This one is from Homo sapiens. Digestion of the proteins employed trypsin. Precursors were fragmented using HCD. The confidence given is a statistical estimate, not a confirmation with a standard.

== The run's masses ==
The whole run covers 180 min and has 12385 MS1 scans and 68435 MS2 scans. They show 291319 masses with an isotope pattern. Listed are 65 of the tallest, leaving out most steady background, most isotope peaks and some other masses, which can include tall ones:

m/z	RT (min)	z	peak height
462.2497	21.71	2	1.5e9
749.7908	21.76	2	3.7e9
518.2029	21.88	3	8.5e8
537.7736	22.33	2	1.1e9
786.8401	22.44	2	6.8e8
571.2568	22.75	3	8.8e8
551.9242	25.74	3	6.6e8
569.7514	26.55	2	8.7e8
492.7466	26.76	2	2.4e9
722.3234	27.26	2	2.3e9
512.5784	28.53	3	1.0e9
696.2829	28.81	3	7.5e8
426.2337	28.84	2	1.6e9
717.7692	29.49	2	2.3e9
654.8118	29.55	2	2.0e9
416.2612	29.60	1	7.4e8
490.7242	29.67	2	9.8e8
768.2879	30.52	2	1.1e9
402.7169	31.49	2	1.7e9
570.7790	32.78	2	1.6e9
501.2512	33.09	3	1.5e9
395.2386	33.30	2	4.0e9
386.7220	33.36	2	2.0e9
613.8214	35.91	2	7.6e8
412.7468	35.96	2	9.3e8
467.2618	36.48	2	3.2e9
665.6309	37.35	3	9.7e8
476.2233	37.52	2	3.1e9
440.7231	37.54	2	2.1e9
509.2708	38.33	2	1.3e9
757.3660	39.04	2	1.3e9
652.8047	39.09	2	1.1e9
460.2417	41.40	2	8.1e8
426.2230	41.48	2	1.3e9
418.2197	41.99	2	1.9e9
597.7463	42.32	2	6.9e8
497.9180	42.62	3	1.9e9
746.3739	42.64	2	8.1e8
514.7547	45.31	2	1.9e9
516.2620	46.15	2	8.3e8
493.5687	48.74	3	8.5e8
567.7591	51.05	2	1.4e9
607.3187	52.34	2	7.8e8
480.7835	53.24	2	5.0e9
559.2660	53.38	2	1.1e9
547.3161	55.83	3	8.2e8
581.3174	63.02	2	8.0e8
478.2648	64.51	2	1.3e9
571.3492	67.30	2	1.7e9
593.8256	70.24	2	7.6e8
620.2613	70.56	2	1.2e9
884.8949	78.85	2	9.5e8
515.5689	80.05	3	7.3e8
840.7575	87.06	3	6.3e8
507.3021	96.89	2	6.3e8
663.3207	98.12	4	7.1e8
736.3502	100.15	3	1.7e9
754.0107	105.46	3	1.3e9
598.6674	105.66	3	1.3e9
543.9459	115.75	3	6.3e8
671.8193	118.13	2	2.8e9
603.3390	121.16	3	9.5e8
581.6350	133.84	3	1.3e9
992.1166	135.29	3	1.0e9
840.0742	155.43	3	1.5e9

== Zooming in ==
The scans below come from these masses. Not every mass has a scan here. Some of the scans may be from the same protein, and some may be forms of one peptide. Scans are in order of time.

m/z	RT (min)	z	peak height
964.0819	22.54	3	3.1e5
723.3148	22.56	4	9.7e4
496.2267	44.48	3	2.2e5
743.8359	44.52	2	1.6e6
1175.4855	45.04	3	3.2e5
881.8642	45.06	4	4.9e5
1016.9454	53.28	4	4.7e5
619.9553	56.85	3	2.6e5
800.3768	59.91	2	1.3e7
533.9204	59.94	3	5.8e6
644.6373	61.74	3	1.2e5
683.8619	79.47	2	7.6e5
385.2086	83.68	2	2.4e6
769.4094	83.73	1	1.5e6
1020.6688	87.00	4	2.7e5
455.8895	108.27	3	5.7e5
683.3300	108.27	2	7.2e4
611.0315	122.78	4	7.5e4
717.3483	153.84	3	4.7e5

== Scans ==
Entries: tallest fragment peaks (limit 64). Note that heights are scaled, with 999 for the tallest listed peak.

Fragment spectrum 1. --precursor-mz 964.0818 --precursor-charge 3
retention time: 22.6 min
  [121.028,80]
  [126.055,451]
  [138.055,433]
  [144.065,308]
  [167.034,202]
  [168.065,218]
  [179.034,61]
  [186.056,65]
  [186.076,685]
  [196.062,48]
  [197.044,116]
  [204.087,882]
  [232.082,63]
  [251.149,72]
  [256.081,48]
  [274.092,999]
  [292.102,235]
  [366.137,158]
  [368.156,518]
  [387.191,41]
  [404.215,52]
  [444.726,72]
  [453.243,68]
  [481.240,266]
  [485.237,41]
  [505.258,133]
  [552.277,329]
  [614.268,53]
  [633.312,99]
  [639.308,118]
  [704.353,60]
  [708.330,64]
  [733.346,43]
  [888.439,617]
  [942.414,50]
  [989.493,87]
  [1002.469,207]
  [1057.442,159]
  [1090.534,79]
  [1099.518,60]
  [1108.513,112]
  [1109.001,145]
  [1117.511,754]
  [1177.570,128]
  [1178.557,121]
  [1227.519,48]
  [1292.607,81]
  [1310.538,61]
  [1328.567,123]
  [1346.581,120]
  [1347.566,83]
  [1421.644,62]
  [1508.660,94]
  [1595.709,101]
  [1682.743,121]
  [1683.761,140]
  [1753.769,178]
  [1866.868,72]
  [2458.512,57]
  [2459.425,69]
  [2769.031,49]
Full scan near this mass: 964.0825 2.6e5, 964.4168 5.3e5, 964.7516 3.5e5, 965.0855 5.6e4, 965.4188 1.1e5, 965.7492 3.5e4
Marked peaks: 274.092: NeuAc-H2O oxonium | 204.087: HexNAc oxonium | 1117.511: Y0(2+) | 186.076: HexNAc-H2O oxonium | 888.439: y8 | 368.156: b3 | 138.055: HexNAc fragment oxonium | 552.277: b5 | 144.065: HexNAc fragment oxonium | 481.240: b4 | 292.102: NeuAc oxonium | 168.065: HexNAc-2H2O oxonium | 1002.469: y19(2+) | 1753.769: y17 | 1057.442: b10 | 366.137: HexHexNAc oxonium | 505.258: y4 | 1177.570: y11 | 1328.567: b13-H2O | 1682.743: y16 | 1346.581: b13 | 639.308: b6 | 1595.709: y15 | 633.312: y5 | 1508.660: y14 | 989.493: y9 | 1292.607: y12 | 1090.534: y10 | 1866.868: y18 | 444.726: y8(2+) | 251.149: HL internal | 453.243: a4 | 708.330: b7-H2O | 1421.644: y13 | 704.353: y6 | 614.268: b12-H2O(2+) | 404.215: y3 | 942.414: b9 | 1227.519: b12-H2O | 485.237: PSAQT internal | 387.191: y3-NH3
ID: TEHLASSSEDSTTPSAQTQEK, carrying O-linked sugar of composition HexNAc1Hex1NeuAc1 (+656.228 Da) at an undetermined site
Estimated probability: 0.90

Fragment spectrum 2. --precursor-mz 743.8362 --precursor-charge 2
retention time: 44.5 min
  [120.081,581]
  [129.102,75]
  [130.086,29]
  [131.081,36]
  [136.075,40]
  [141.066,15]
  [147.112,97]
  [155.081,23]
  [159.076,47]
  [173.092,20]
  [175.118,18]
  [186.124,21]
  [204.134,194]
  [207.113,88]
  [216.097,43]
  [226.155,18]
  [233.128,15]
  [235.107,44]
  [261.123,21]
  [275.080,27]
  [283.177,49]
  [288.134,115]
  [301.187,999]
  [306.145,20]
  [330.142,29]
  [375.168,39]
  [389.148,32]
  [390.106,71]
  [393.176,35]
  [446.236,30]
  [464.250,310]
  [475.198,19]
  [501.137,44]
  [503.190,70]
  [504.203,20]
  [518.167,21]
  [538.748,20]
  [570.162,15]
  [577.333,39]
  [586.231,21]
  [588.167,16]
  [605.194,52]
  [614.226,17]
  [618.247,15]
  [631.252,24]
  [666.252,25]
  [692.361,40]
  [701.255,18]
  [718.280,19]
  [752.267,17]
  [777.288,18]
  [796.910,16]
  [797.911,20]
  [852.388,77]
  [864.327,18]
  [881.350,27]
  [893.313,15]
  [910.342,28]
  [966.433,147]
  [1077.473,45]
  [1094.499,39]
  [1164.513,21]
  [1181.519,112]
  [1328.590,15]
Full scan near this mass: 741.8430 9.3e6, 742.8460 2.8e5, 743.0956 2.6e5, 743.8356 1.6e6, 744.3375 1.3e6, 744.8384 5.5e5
Marked peaks: 301.187: y3 | 120.081: imm F | 464.250: y4 | 204.134: y2 | 966.433: y8 | 288.134: b3-H2O | 1181.519: y10 | 147.112: y1 | 207.113: SF-CO internal | 852.388: y7 | 129.102: y1-H2O | 390.106: NC[+57.0215]D internal | 503.190: NC[+57.0215]DI internal | 283.177: y3-H2O | 159.076: b2 | 1077.473: y9-NH3 | 235.107: SF internal | 216.097: SQ internal | 692.361: y6 | 136.075: imm Y | 1094.499: y9 | 375.168: b4-H2O | 577.333: y5 | 131.081: a2 | 393.176: b4 | 389.148: C[+57.0215]DI internal | 446.236: y4-H2O | 130.086: y1-NH3 | 330.142: SQN internal | 910.342: b8 | 275.080: NC[+57.0215] internal | 155.081: PG internal | 518.167: QNC[+57.0215]D internal | 261.123: YP internal | 186.124: y2-H2O | 306.145: b3 | 504.203: b5-NH3 | 538.748: y9-H2O(2+) | 893.313: b8-NH3 | 618.247: b6-NH3 | 1328.590: y11 | 141.066: b2-H2O | 233.128: YP-CO internal
ID: ASFSQNC[+57.0215]DIYPGK
Estimated probability: 0.99

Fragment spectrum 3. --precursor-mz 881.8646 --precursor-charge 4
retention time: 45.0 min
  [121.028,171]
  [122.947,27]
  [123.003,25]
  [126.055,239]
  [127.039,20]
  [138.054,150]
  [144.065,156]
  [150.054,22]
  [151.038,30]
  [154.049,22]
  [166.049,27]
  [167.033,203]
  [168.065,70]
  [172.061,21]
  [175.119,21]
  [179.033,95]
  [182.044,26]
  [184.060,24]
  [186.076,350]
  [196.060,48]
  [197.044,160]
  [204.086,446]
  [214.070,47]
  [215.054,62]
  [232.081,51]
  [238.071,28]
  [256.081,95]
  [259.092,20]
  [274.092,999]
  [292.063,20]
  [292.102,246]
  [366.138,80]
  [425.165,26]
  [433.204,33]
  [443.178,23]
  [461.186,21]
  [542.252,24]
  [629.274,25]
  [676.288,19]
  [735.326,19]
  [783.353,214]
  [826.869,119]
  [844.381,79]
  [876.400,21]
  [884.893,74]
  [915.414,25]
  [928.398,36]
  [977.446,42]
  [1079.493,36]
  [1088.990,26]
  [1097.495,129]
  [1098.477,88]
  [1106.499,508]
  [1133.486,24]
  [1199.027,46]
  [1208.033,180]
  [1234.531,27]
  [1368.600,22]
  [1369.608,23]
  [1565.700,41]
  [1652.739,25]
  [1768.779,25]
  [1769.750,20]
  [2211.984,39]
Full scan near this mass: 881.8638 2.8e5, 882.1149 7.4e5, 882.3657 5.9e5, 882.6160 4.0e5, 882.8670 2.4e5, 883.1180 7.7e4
Marked peaks: 274.092: NeuAc-H2O oxonium | 1106.499: Y0(2+) | 204.086: HexNAc oxonium | 186.076: HexNAc-H2O oxonium | 292.102: NeuAc oxonium | 783.353: y14(2+) | 1208.033: Y1(2+) | 144.065: HexNAc fragment oxonium | 138.054: HexNAc fragment oxonium | 826.869: y15(2+) | 366.138: HexHexNAc oxonium | 844.381: y7 | 168.065: HexNAc-2H2O oxonium | 977.446: y18(2+) | 1565.700: y14 | 2211.984: Y0 | 1079.493: b10 | 433.204: y3 | 1234.531: y11 | 629.274: b6-H2O | 1652.739: y15 | 915.414: y8 | 542.252: b5-H2O | 1133.486: y10 | 1369.608: b13 isotope | 443.178: b4-H2O | 1368.600: b13 | 175.119: y1 | 876.400: y16(2+) | 461.186: b4 | 259.092: b2 | 676.288: y5
ID: EETTVSPPHTSMAPAQDEER with O-linked sugar of composition HexNAc2Hex2NeuAc2 (+1312.455 Da) (unlocalised)
Estimated probability: 0.90

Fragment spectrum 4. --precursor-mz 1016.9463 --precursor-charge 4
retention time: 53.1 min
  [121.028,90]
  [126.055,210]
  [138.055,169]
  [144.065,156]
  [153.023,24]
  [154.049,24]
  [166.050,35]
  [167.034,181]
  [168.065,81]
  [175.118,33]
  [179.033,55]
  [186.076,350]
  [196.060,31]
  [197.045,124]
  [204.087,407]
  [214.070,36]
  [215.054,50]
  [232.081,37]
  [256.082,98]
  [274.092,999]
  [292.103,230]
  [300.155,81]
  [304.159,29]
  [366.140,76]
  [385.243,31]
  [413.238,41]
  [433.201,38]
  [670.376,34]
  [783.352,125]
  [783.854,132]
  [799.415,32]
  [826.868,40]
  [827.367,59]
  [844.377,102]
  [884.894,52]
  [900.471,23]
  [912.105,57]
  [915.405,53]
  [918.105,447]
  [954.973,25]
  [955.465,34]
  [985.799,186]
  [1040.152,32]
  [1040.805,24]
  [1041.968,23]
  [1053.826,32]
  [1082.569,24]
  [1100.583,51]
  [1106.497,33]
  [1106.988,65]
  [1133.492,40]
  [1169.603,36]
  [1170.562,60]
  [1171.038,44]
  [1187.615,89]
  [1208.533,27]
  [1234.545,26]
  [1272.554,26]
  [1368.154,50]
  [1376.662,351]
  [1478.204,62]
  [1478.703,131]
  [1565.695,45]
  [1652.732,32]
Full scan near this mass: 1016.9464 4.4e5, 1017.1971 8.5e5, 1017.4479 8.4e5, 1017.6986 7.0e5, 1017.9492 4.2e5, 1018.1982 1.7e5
Marked peaks: 274.092: NeuAc-H2O oxonium | 918.105: Y0(3+) | 204.087: HexNAc oxonium | 1376.662: Y0(2+) | 186.076: HexNAc-H2O oxonium | 292.103: NeuAc oxonium | 985.799: Y1(3+) | 138.055: HexNAc fragment oxonium | 144.065: HexNAc fragment oxonium | 783.854: y14(2+) isotope | 1478.703: Y1(2+) isotope | 783.352: y14(2+) | 844.377: y7 | 1187.615: b11 | 300.155: b3 | 168.065: HexNAc-2H2O oxonium | 366.140: HexHexNAc oxonium | 1478.204: Y1(2+) | 827.367: y15(2+) isotope | 915.405: y8 | 1100.583: b10 | 1565.695: y14 | 413.238: b4 | 1133.492: y10 | 826.868: y15(2+) | 433.201: y3 | 1169.603: b11-H2O | 670.376: b6 | 175.118: y1 | 1106.497: y20(2+) | 799.415: b7 | 1652.732: y15 | 385.243: a4 | 304.159: y2 | 1234.545: y11 | 954.973: b18(2+) | 1082.569: b10-H2O | 1041.968: y19(2+) | 900.471: b8
ID: IGEIKEETTVSPPHTSMAPAQDEER and O-linked sugar of composition HexNAc2Hex2NeuAc2 (+1312.455 Da), position not fixed by the fragments
Estimated probability: 0.90

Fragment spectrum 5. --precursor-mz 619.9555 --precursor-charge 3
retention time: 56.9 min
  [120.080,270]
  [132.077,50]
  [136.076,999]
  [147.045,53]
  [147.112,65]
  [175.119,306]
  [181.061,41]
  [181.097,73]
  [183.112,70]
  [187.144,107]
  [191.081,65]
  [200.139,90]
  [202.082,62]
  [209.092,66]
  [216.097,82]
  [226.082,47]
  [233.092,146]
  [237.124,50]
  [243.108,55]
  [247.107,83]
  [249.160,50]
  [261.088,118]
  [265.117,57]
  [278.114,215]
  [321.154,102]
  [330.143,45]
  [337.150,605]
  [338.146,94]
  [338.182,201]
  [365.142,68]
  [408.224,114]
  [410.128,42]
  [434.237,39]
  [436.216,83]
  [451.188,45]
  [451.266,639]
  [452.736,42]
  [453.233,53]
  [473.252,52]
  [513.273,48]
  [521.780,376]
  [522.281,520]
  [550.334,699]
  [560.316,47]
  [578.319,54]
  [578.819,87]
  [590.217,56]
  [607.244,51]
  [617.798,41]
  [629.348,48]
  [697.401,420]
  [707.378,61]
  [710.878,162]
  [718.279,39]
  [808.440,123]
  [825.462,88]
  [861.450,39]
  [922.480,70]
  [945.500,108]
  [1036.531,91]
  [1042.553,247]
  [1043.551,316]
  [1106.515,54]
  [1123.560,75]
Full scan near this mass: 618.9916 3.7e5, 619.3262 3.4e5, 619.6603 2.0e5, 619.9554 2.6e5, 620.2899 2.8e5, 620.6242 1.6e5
Marked peaks: 136.076: imm Y | 550.334: y4 | 451.266: y3 | 337.150: a3 | 697.401: y5 | 175.119: y1 | 120.080: imm F | 278.114: b2 | 338.182: y2 | 808.440: y6-NH3 | 261.088: b2-NH3 | 321.154: y2-NH3 | 1036.531: y8 | 825.462: y6 | 216.097: SQ internal | 1123.560: y9 | 922.480: y7 | 365.142: b3 | 202.082: NS internal | 590.217: b5-NH3 | 243.108: QN internal | 1106.515: y9-NH3 | 453.233: y7-NH3(2+) | 607.244: b5 | 226.082: N[-17.0265]Q internal | 330.143: NSQ internal | 617.798: y10-NH3(2+) | 718.279: b6-NH3 | 434.237: y3-NH3
ID: YNSQNQSNN[-17.0265]QFVLYR
Estimated probability: 0.45
Alternatives: YNSQNQSN[-17.0265]NQFVLYR, probability 0.20

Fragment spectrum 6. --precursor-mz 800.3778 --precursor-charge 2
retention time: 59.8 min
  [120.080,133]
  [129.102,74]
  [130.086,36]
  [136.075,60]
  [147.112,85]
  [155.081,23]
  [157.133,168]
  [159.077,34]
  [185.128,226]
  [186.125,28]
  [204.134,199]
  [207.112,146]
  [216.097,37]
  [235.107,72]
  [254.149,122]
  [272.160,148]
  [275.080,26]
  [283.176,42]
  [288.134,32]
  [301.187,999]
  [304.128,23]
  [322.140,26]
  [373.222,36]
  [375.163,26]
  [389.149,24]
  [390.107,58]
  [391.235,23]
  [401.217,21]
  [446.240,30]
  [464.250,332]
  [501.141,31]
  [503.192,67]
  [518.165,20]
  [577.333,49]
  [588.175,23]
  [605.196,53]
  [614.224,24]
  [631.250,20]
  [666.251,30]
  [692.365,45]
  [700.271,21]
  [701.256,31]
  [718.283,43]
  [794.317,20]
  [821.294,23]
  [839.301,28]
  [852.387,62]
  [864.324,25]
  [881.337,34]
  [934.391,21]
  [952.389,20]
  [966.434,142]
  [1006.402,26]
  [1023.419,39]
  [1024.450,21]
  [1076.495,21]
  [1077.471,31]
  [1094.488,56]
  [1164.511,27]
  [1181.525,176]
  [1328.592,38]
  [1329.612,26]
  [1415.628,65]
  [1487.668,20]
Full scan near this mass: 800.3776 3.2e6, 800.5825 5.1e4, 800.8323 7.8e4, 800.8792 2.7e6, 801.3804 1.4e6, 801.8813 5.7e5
Against scan 2, this peptide measures about 113.08 Da heavier. The peaks in common include scan 2's y4, y5, y6, y7, y8, y9, y10 and y11. Shifted by that mass: that scan's b2 to 272.160 (b3 here), b8 to 1023.419 (b9 here).
Marked peaks: 301.187: y3 | 464.250: y4 | 185.128: b2 | 204.134: y2 | 1181.525: y10 | 157.133: a2 | 272.160: b3 | 207.112: SF-CO internal | 966.434: y8 | 120.080: imm F | 254.149: b3-H2O | 147.112: y1 | 129.102: y1-H2O | 235.107: SF internal | 503.192: NC[+57.0215]DI internal | 1415.628: y12 | 852.387: y7 | 136.075: imm Y | 390.107: NC[+57.0215]D internal | 1094.488: y9 | 577.333: y5 | 692.365: y6 | 283.176: y3-H2O | 1023.419: b9 | 1328.592: y11 | 216.097: SQ internal | 130.086: y1-NH3 | 159.077: AS internal | 1077.471: y9-NH3 | 446.240: y4-H2O | 186.125: y2-H2O | 275.080: NC[+57.0215] internal | 1006.402: b9-NH3 | 322.140: SFS internal | 389.149: C[+57.0215]DI internal | 155.081: PG internal | 304.128: SFS-H2O internal | 401.217: b4-H2O | 518.165: QNC[+57.0215]D internal
ID: IASFSQNC[+57.0215]DIYPGK
Estimated probability: 0.99

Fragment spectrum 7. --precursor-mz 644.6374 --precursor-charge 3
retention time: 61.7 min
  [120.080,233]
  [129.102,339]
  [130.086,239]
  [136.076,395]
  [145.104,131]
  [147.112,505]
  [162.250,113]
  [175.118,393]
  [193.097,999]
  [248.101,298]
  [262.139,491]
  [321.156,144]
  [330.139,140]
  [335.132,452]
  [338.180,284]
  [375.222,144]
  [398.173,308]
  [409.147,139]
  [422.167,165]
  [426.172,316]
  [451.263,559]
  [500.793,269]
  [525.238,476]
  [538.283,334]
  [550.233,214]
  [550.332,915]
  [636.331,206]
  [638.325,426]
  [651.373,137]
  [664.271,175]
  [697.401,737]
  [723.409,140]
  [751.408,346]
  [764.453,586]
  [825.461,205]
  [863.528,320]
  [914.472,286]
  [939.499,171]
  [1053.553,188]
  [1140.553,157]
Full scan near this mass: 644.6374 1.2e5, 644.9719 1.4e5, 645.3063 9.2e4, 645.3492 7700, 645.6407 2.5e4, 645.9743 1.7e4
Marked peaks: 193.097: a1 | 550.332: y4 | 697.401: y5 | 451.263: y3 | 335.132: b2 | 136.076: imm Y | 175.118: y1 | 338.180: y2 | 120.080: imm F | 550.233: b4 | 825.461: y6 | 1053.553: y8 | 664.271: b5 | 939.499: y7 | 422.167: b3 | 321.156: y2-NH3 | 330.139: NSQ internal
ID: [+57.0215]-YNSQNQSNNQFVLYR
Estimated probability: 0.75

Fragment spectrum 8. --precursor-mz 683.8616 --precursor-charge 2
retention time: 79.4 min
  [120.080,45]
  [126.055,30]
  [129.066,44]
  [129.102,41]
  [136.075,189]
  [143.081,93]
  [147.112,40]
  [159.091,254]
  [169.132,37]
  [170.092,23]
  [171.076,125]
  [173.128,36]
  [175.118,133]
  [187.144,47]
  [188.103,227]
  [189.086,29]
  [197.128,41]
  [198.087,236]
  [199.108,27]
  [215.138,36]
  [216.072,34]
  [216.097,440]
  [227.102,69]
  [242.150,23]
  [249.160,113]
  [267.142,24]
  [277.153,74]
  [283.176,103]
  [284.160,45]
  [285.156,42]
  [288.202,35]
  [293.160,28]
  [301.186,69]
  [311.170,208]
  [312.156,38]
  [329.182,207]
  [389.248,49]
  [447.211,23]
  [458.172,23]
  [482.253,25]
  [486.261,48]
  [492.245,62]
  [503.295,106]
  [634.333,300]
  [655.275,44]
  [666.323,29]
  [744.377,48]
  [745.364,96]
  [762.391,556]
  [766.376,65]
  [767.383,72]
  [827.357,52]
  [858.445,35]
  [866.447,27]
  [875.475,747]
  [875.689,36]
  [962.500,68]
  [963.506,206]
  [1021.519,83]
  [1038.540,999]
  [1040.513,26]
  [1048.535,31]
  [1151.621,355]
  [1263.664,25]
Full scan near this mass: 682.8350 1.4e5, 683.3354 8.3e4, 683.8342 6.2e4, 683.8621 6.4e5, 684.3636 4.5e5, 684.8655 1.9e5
Marked peaks: 1038.540: y8 | 875.475: y7 | 762.391: y6 | 216.097: b3 | 1151.621: y9 | 159.091: imm W | 198.087: b3-H2O | 188.103: a3 | 311.170: b4-H2O | 329.182: b4 | 136.075: imm Y | 175.118: y1 | 249.160: LY-CO internal | 745.364: y6-NH3 | 1021.519: y8-NH3 | 277.153: LY internal | 301.186: a4 | 492.245: b5 | 744.377: y6-H2O | 858.445: y7-NH3 | 1048.535: b9
ID: GTGLYLEWKSGR
Estimated probability: 0.70

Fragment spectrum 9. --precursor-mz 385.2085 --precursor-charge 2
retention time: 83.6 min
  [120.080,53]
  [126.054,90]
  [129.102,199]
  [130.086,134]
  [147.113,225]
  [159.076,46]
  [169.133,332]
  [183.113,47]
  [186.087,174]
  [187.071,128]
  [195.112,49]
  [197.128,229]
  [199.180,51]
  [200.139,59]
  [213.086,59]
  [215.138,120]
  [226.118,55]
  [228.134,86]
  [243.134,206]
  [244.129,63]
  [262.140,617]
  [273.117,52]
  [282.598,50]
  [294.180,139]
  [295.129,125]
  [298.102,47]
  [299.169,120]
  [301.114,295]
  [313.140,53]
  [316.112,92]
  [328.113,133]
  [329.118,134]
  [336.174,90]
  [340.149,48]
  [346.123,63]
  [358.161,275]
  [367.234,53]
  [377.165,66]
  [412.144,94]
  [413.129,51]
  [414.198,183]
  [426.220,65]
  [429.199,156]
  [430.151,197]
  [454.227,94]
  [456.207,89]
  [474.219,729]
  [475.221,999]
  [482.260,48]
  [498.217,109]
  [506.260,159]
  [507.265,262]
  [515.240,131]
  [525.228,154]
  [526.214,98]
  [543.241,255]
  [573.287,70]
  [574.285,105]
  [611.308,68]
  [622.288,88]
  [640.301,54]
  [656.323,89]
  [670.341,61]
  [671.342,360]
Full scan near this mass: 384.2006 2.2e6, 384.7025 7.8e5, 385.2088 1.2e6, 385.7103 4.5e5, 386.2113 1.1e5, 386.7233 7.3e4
Marked peaks: 262.140: y2 | 169.133: a2 | 197.128: b2 | 147.113: y1 | 129.102: y1-H2O | 294.180: b3 | 130.086: y1-NH3 | 573.287: y5 | 377.165: y3 | 244.129: y2-H2O | 670.341: y6
ID: VPPVDDK
Estimated probability: 0.98

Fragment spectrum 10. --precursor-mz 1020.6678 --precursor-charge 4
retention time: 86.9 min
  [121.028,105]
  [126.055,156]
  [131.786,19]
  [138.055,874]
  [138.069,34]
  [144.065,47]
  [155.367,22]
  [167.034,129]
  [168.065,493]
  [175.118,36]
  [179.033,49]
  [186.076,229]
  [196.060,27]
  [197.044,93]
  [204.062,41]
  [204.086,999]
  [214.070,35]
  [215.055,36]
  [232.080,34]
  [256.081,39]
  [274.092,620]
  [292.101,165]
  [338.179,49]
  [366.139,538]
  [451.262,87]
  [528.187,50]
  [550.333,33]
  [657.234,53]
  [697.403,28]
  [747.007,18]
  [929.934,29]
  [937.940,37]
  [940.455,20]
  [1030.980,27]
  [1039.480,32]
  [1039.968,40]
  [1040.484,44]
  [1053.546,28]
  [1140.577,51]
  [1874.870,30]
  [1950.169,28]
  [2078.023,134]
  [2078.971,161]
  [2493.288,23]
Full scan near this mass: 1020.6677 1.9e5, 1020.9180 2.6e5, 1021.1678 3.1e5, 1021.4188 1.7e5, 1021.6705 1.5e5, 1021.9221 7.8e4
Marked peaks: 204.086: HexNAc oxonium | 138.055: HexNAc fragment oxonium | 274.092: NeuAc-H2O oxonium | 366.139: HexHexNAc oxonium | 168.065: HexNAc-2H2O oxonium | 186.076: HexNAc-H2O oxonium | 292.101: NeuAc oxonium | 451.262: y3 | 657.234: HexHexNAcNeuAc oxonium | 1140.577: y9 | 528.187: Hex2HexNAc oxonium | 338.179: y2 | 144.065: HexNAc fragment oxonium | 937.940: Y0(2+) | 175.118: y1 | 550.333: y4 | 1039.480: Y1(2+) | 1874.870: Y0 | 697.403: y5 | 1053.546: y8
ID: YNSQN[+2204.7724]QSNNQFVLYR
Estimated probability: 0.90

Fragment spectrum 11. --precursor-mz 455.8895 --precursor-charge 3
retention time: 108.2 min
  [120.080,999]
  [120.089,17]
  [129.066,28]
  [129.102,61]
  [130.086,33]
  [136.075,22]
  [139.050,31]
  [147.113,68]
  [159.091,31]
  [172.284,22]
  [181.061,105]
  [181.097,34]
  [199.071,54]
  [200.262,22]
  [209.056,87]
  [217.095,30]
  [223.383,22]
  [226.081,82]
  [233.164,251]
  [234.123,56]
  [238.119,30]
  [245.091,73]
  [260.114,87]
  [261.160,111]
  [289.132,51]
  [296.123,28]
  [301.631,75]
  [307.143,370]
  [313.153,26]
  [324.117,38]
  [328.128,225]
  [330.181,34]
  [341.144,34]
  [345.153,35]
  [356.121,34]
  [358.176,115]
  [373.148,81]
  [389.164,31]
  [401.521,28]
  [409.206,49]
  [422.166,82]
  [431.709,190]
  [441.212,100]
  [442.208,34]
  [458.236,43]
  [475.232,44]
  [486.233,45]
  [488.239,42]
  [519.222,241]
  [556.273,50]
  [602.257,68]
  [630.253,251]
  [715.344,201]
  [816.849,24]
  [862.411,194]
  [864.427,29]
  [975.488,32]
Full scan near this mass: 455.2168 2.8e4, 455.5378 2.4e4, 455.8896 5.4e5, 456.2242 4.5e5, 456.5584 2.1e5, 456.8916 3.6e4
Marked peaks: 120.080: imm F | 307.143: y2 | 233.164: FL-CO internal | 519.222: y4 | 715.344: y6 | 862.411: y7 | 431.709: y7(2+) | 358.176: y6(2+) | 261.160: FL internal | 260.114: y4(2+) | 226.081: b2-H2O | 422.166: y3 | 373.148: b3-H2O | 301.631: y5(2+) | 602.257: y5 | 147.113: y1 | 129.102: y1-H2O | 289.132: y2-H2O | 409.206: LT[-18.0106]PD internal | 486.233: b4-H2O | 181.097: T[-18.0106]P internal | 130.086: y1-NH3 | 975.488: y8 | 296.123: T[-18.0106]PD internal
ID: ENFLFLT[-18.0106]PDC[+57.0215]K
Estimated probability: 0.90

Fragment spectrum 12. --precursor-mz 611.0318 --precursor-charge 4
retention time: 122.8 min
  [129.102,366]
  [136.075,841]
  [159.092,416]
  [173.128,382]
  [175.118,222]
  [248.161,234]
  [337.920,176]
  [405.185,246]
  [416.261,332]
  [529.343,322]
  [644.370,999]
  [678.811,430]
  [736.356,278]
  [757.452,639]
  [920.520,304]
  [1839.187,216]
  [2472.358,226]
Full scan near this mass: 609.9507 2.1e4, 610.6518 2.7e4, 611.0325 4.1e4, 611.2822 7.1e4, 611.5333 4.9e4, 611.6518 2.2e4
Marked peaks: 644.370: y5 | 136.075: imm Y | 757.452: y6 | 159.092: imm W | 173.128: a2 | 416.261: y3 | 529.343: y4 | 920.520: y7 | 175.118: y1
ID: SLWNGDTGEC[+57.0215]TDNAYIDIQLR
Estimated probability: 0.90

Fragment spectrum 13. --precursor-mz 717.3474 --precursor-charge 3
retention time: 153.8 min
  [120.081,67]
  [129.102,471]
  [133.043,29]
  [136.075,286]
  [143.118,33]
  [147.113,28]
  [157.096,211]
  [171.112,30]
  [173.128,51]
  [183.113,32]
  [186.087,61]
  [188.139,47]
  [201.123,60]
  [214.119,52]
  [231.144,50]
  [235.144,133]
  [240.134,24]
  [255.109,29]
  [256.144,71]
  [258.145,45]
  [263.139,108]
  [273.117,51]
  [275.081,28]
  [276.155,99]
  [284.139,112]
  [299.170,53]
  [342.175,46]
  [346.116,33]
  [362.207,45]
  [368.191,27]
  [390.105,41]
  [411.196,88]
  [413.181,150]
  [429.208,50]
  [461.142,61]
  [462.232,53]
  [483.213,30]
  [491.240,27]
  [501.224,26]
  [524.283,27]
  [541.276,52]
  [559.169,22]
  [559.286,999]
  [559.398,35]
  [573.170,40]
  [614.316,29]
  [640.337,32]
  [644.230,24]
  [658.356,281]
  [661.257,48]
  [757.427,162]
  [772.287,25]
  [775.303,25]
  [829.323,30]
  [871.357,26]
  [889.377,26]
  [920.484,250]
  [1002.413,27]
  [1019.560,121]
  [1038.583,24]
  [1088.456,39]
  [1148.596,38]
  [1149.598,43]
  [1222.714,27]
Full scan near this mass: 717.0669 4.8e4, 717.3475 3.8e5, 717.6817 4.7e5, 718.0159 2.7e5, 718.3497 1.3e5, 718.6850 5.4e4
Marked peaks: 559.286: y4 | 129.102: a1 | 136.075: imm Y | 658.356: y5 | 920.484: y7 | 157.096: b1 | 757.427: y6 | 413.181: PWE internal | 235.144: VY-CO internal | 1019.560: y8 | 284.139: PW internal | 263.139: VY internal | 276.155: y2 | 411.196: b4-H2O | 256.144: PW-CO internal | 186.087: GQ internal | 461.142: DC[+57.0215]NA internal | 201.123: SL internal | 462.232: y3 | 541.276: y4-H2O | 214.119: b2 | 273.117: GQS internal | 173.128: SL-CO internal | 429.208: b4 | 342.175: b3 | 258.145: y2-H2O | 362.207: VYV internal | 1149.598: y9 isotope | 390.105: DC[+57.0215]N internal | 1148.596: y9 | 346.116: C[+57.0215]NA internal | 183.113: SL-H2O internal | 640.337: y5-H2O | 133.043: imm C(cam) | 255.109: GQS-H2O internal | 275.081: C[+57.0215]N internal | 147.113: y1 | 1002.413: b9 | 524.283: b5-H2O
ID: [+43.0058]-LGQSLDC[+57.0215]NAEVYVVPWEK
Estimated probability: 0.85

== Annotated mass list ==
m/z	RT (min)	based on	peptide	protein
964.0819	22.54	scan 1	TEHLASSSEDSTTPSAQTQEK + O-linked sugar of composition HexNAc1Hex1NeuAc1 (+656.228 Da) (site open)	KNG1
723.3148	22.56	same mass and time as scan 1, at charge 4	TEHLASSSEDSTTPSAQTQEK + O-linked sugar of composition HexNAc1Hex1NeuAc1 (+656.228 Da) (site open)	KNG1
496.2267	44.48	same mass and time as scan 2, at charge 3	ASFSQNC[+57.0215]DIYPGK	KNG1
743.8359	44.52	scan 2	ASFSQNC[+57.0215]DIYPGK	KNG1
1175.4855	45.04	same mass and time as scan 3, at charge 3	EETTVSPPHTSMAPAQDEER with O-linked sugar of composition HexNAc2Hex2NeuAc2 (+1312.455 Da); the site is not settled	KNG1
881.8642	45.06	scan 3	EETTVSPPHTSMAPAQDEER + O-linked sugar of composition HexNAc2Hex2NeuAc2 (+1312.455 Da) (site open)	KNG1
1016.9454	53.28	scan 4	IGEIKEETTVSPPHTSMAPAQDEER with O-linked sugar of composition HexNAc2Hex2NeuAc2 (+1312.455 Da) (unlocalised)	KNG1
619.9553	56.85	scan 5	YNSQNQSNN[-17.0265]QFVLYR (only a guess)	KNG1, if the peptide is right
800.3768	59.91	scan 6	IASFSQNC[+57.0215]DIYPGK	KNG1
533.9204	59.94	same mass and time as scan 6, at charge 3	IASFSQNC[+57.0215]DIYPGK	KNG1
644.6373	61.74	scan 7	[+57.0215]-YNSQNQSNNQFVLYR (uncertain)	KNG1, if the peptide is right
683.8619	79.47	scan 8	GTGLYLEWKSGR (uncertain)	-
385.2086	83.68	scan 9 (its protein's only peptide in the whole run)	VPPVDDK	ANKRD11 (rests on one peptide)
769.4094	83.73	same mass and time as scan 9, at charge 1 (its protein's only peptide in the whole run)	VPPVDDK	ANKRD11 (rests on one peptide)
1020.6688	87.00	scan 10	YNSQN[+2204.7724]QSNNQFVLYR	KNG1
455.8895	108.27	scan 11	ENFLFLT[-18.0106]PDC[+57.0215]K	KNG1
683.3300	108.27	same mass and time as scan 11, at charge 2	ENFLFLT[-18.0106]PDC[+57.0215]K	KNG1
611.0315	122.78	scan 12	SLWNGDTGEC[+57.0215]TDNAYIDIQLR	KNG1
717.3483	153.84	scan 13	[+43.0058]-LGQSLDC[+57.0215]NAEVYVVPWEK	KNG1

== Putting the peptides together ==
- Scans 1, 2, 3, 4, 6, 10, 11, 12 and 13: 9 peptides of Kininogen-1 (KNG1, P01042). These scans cover residues 44-58, 209-254, 345-362, 393-417 and 521-541 of its 644 residues. Scans 5 and 7 may belong here too.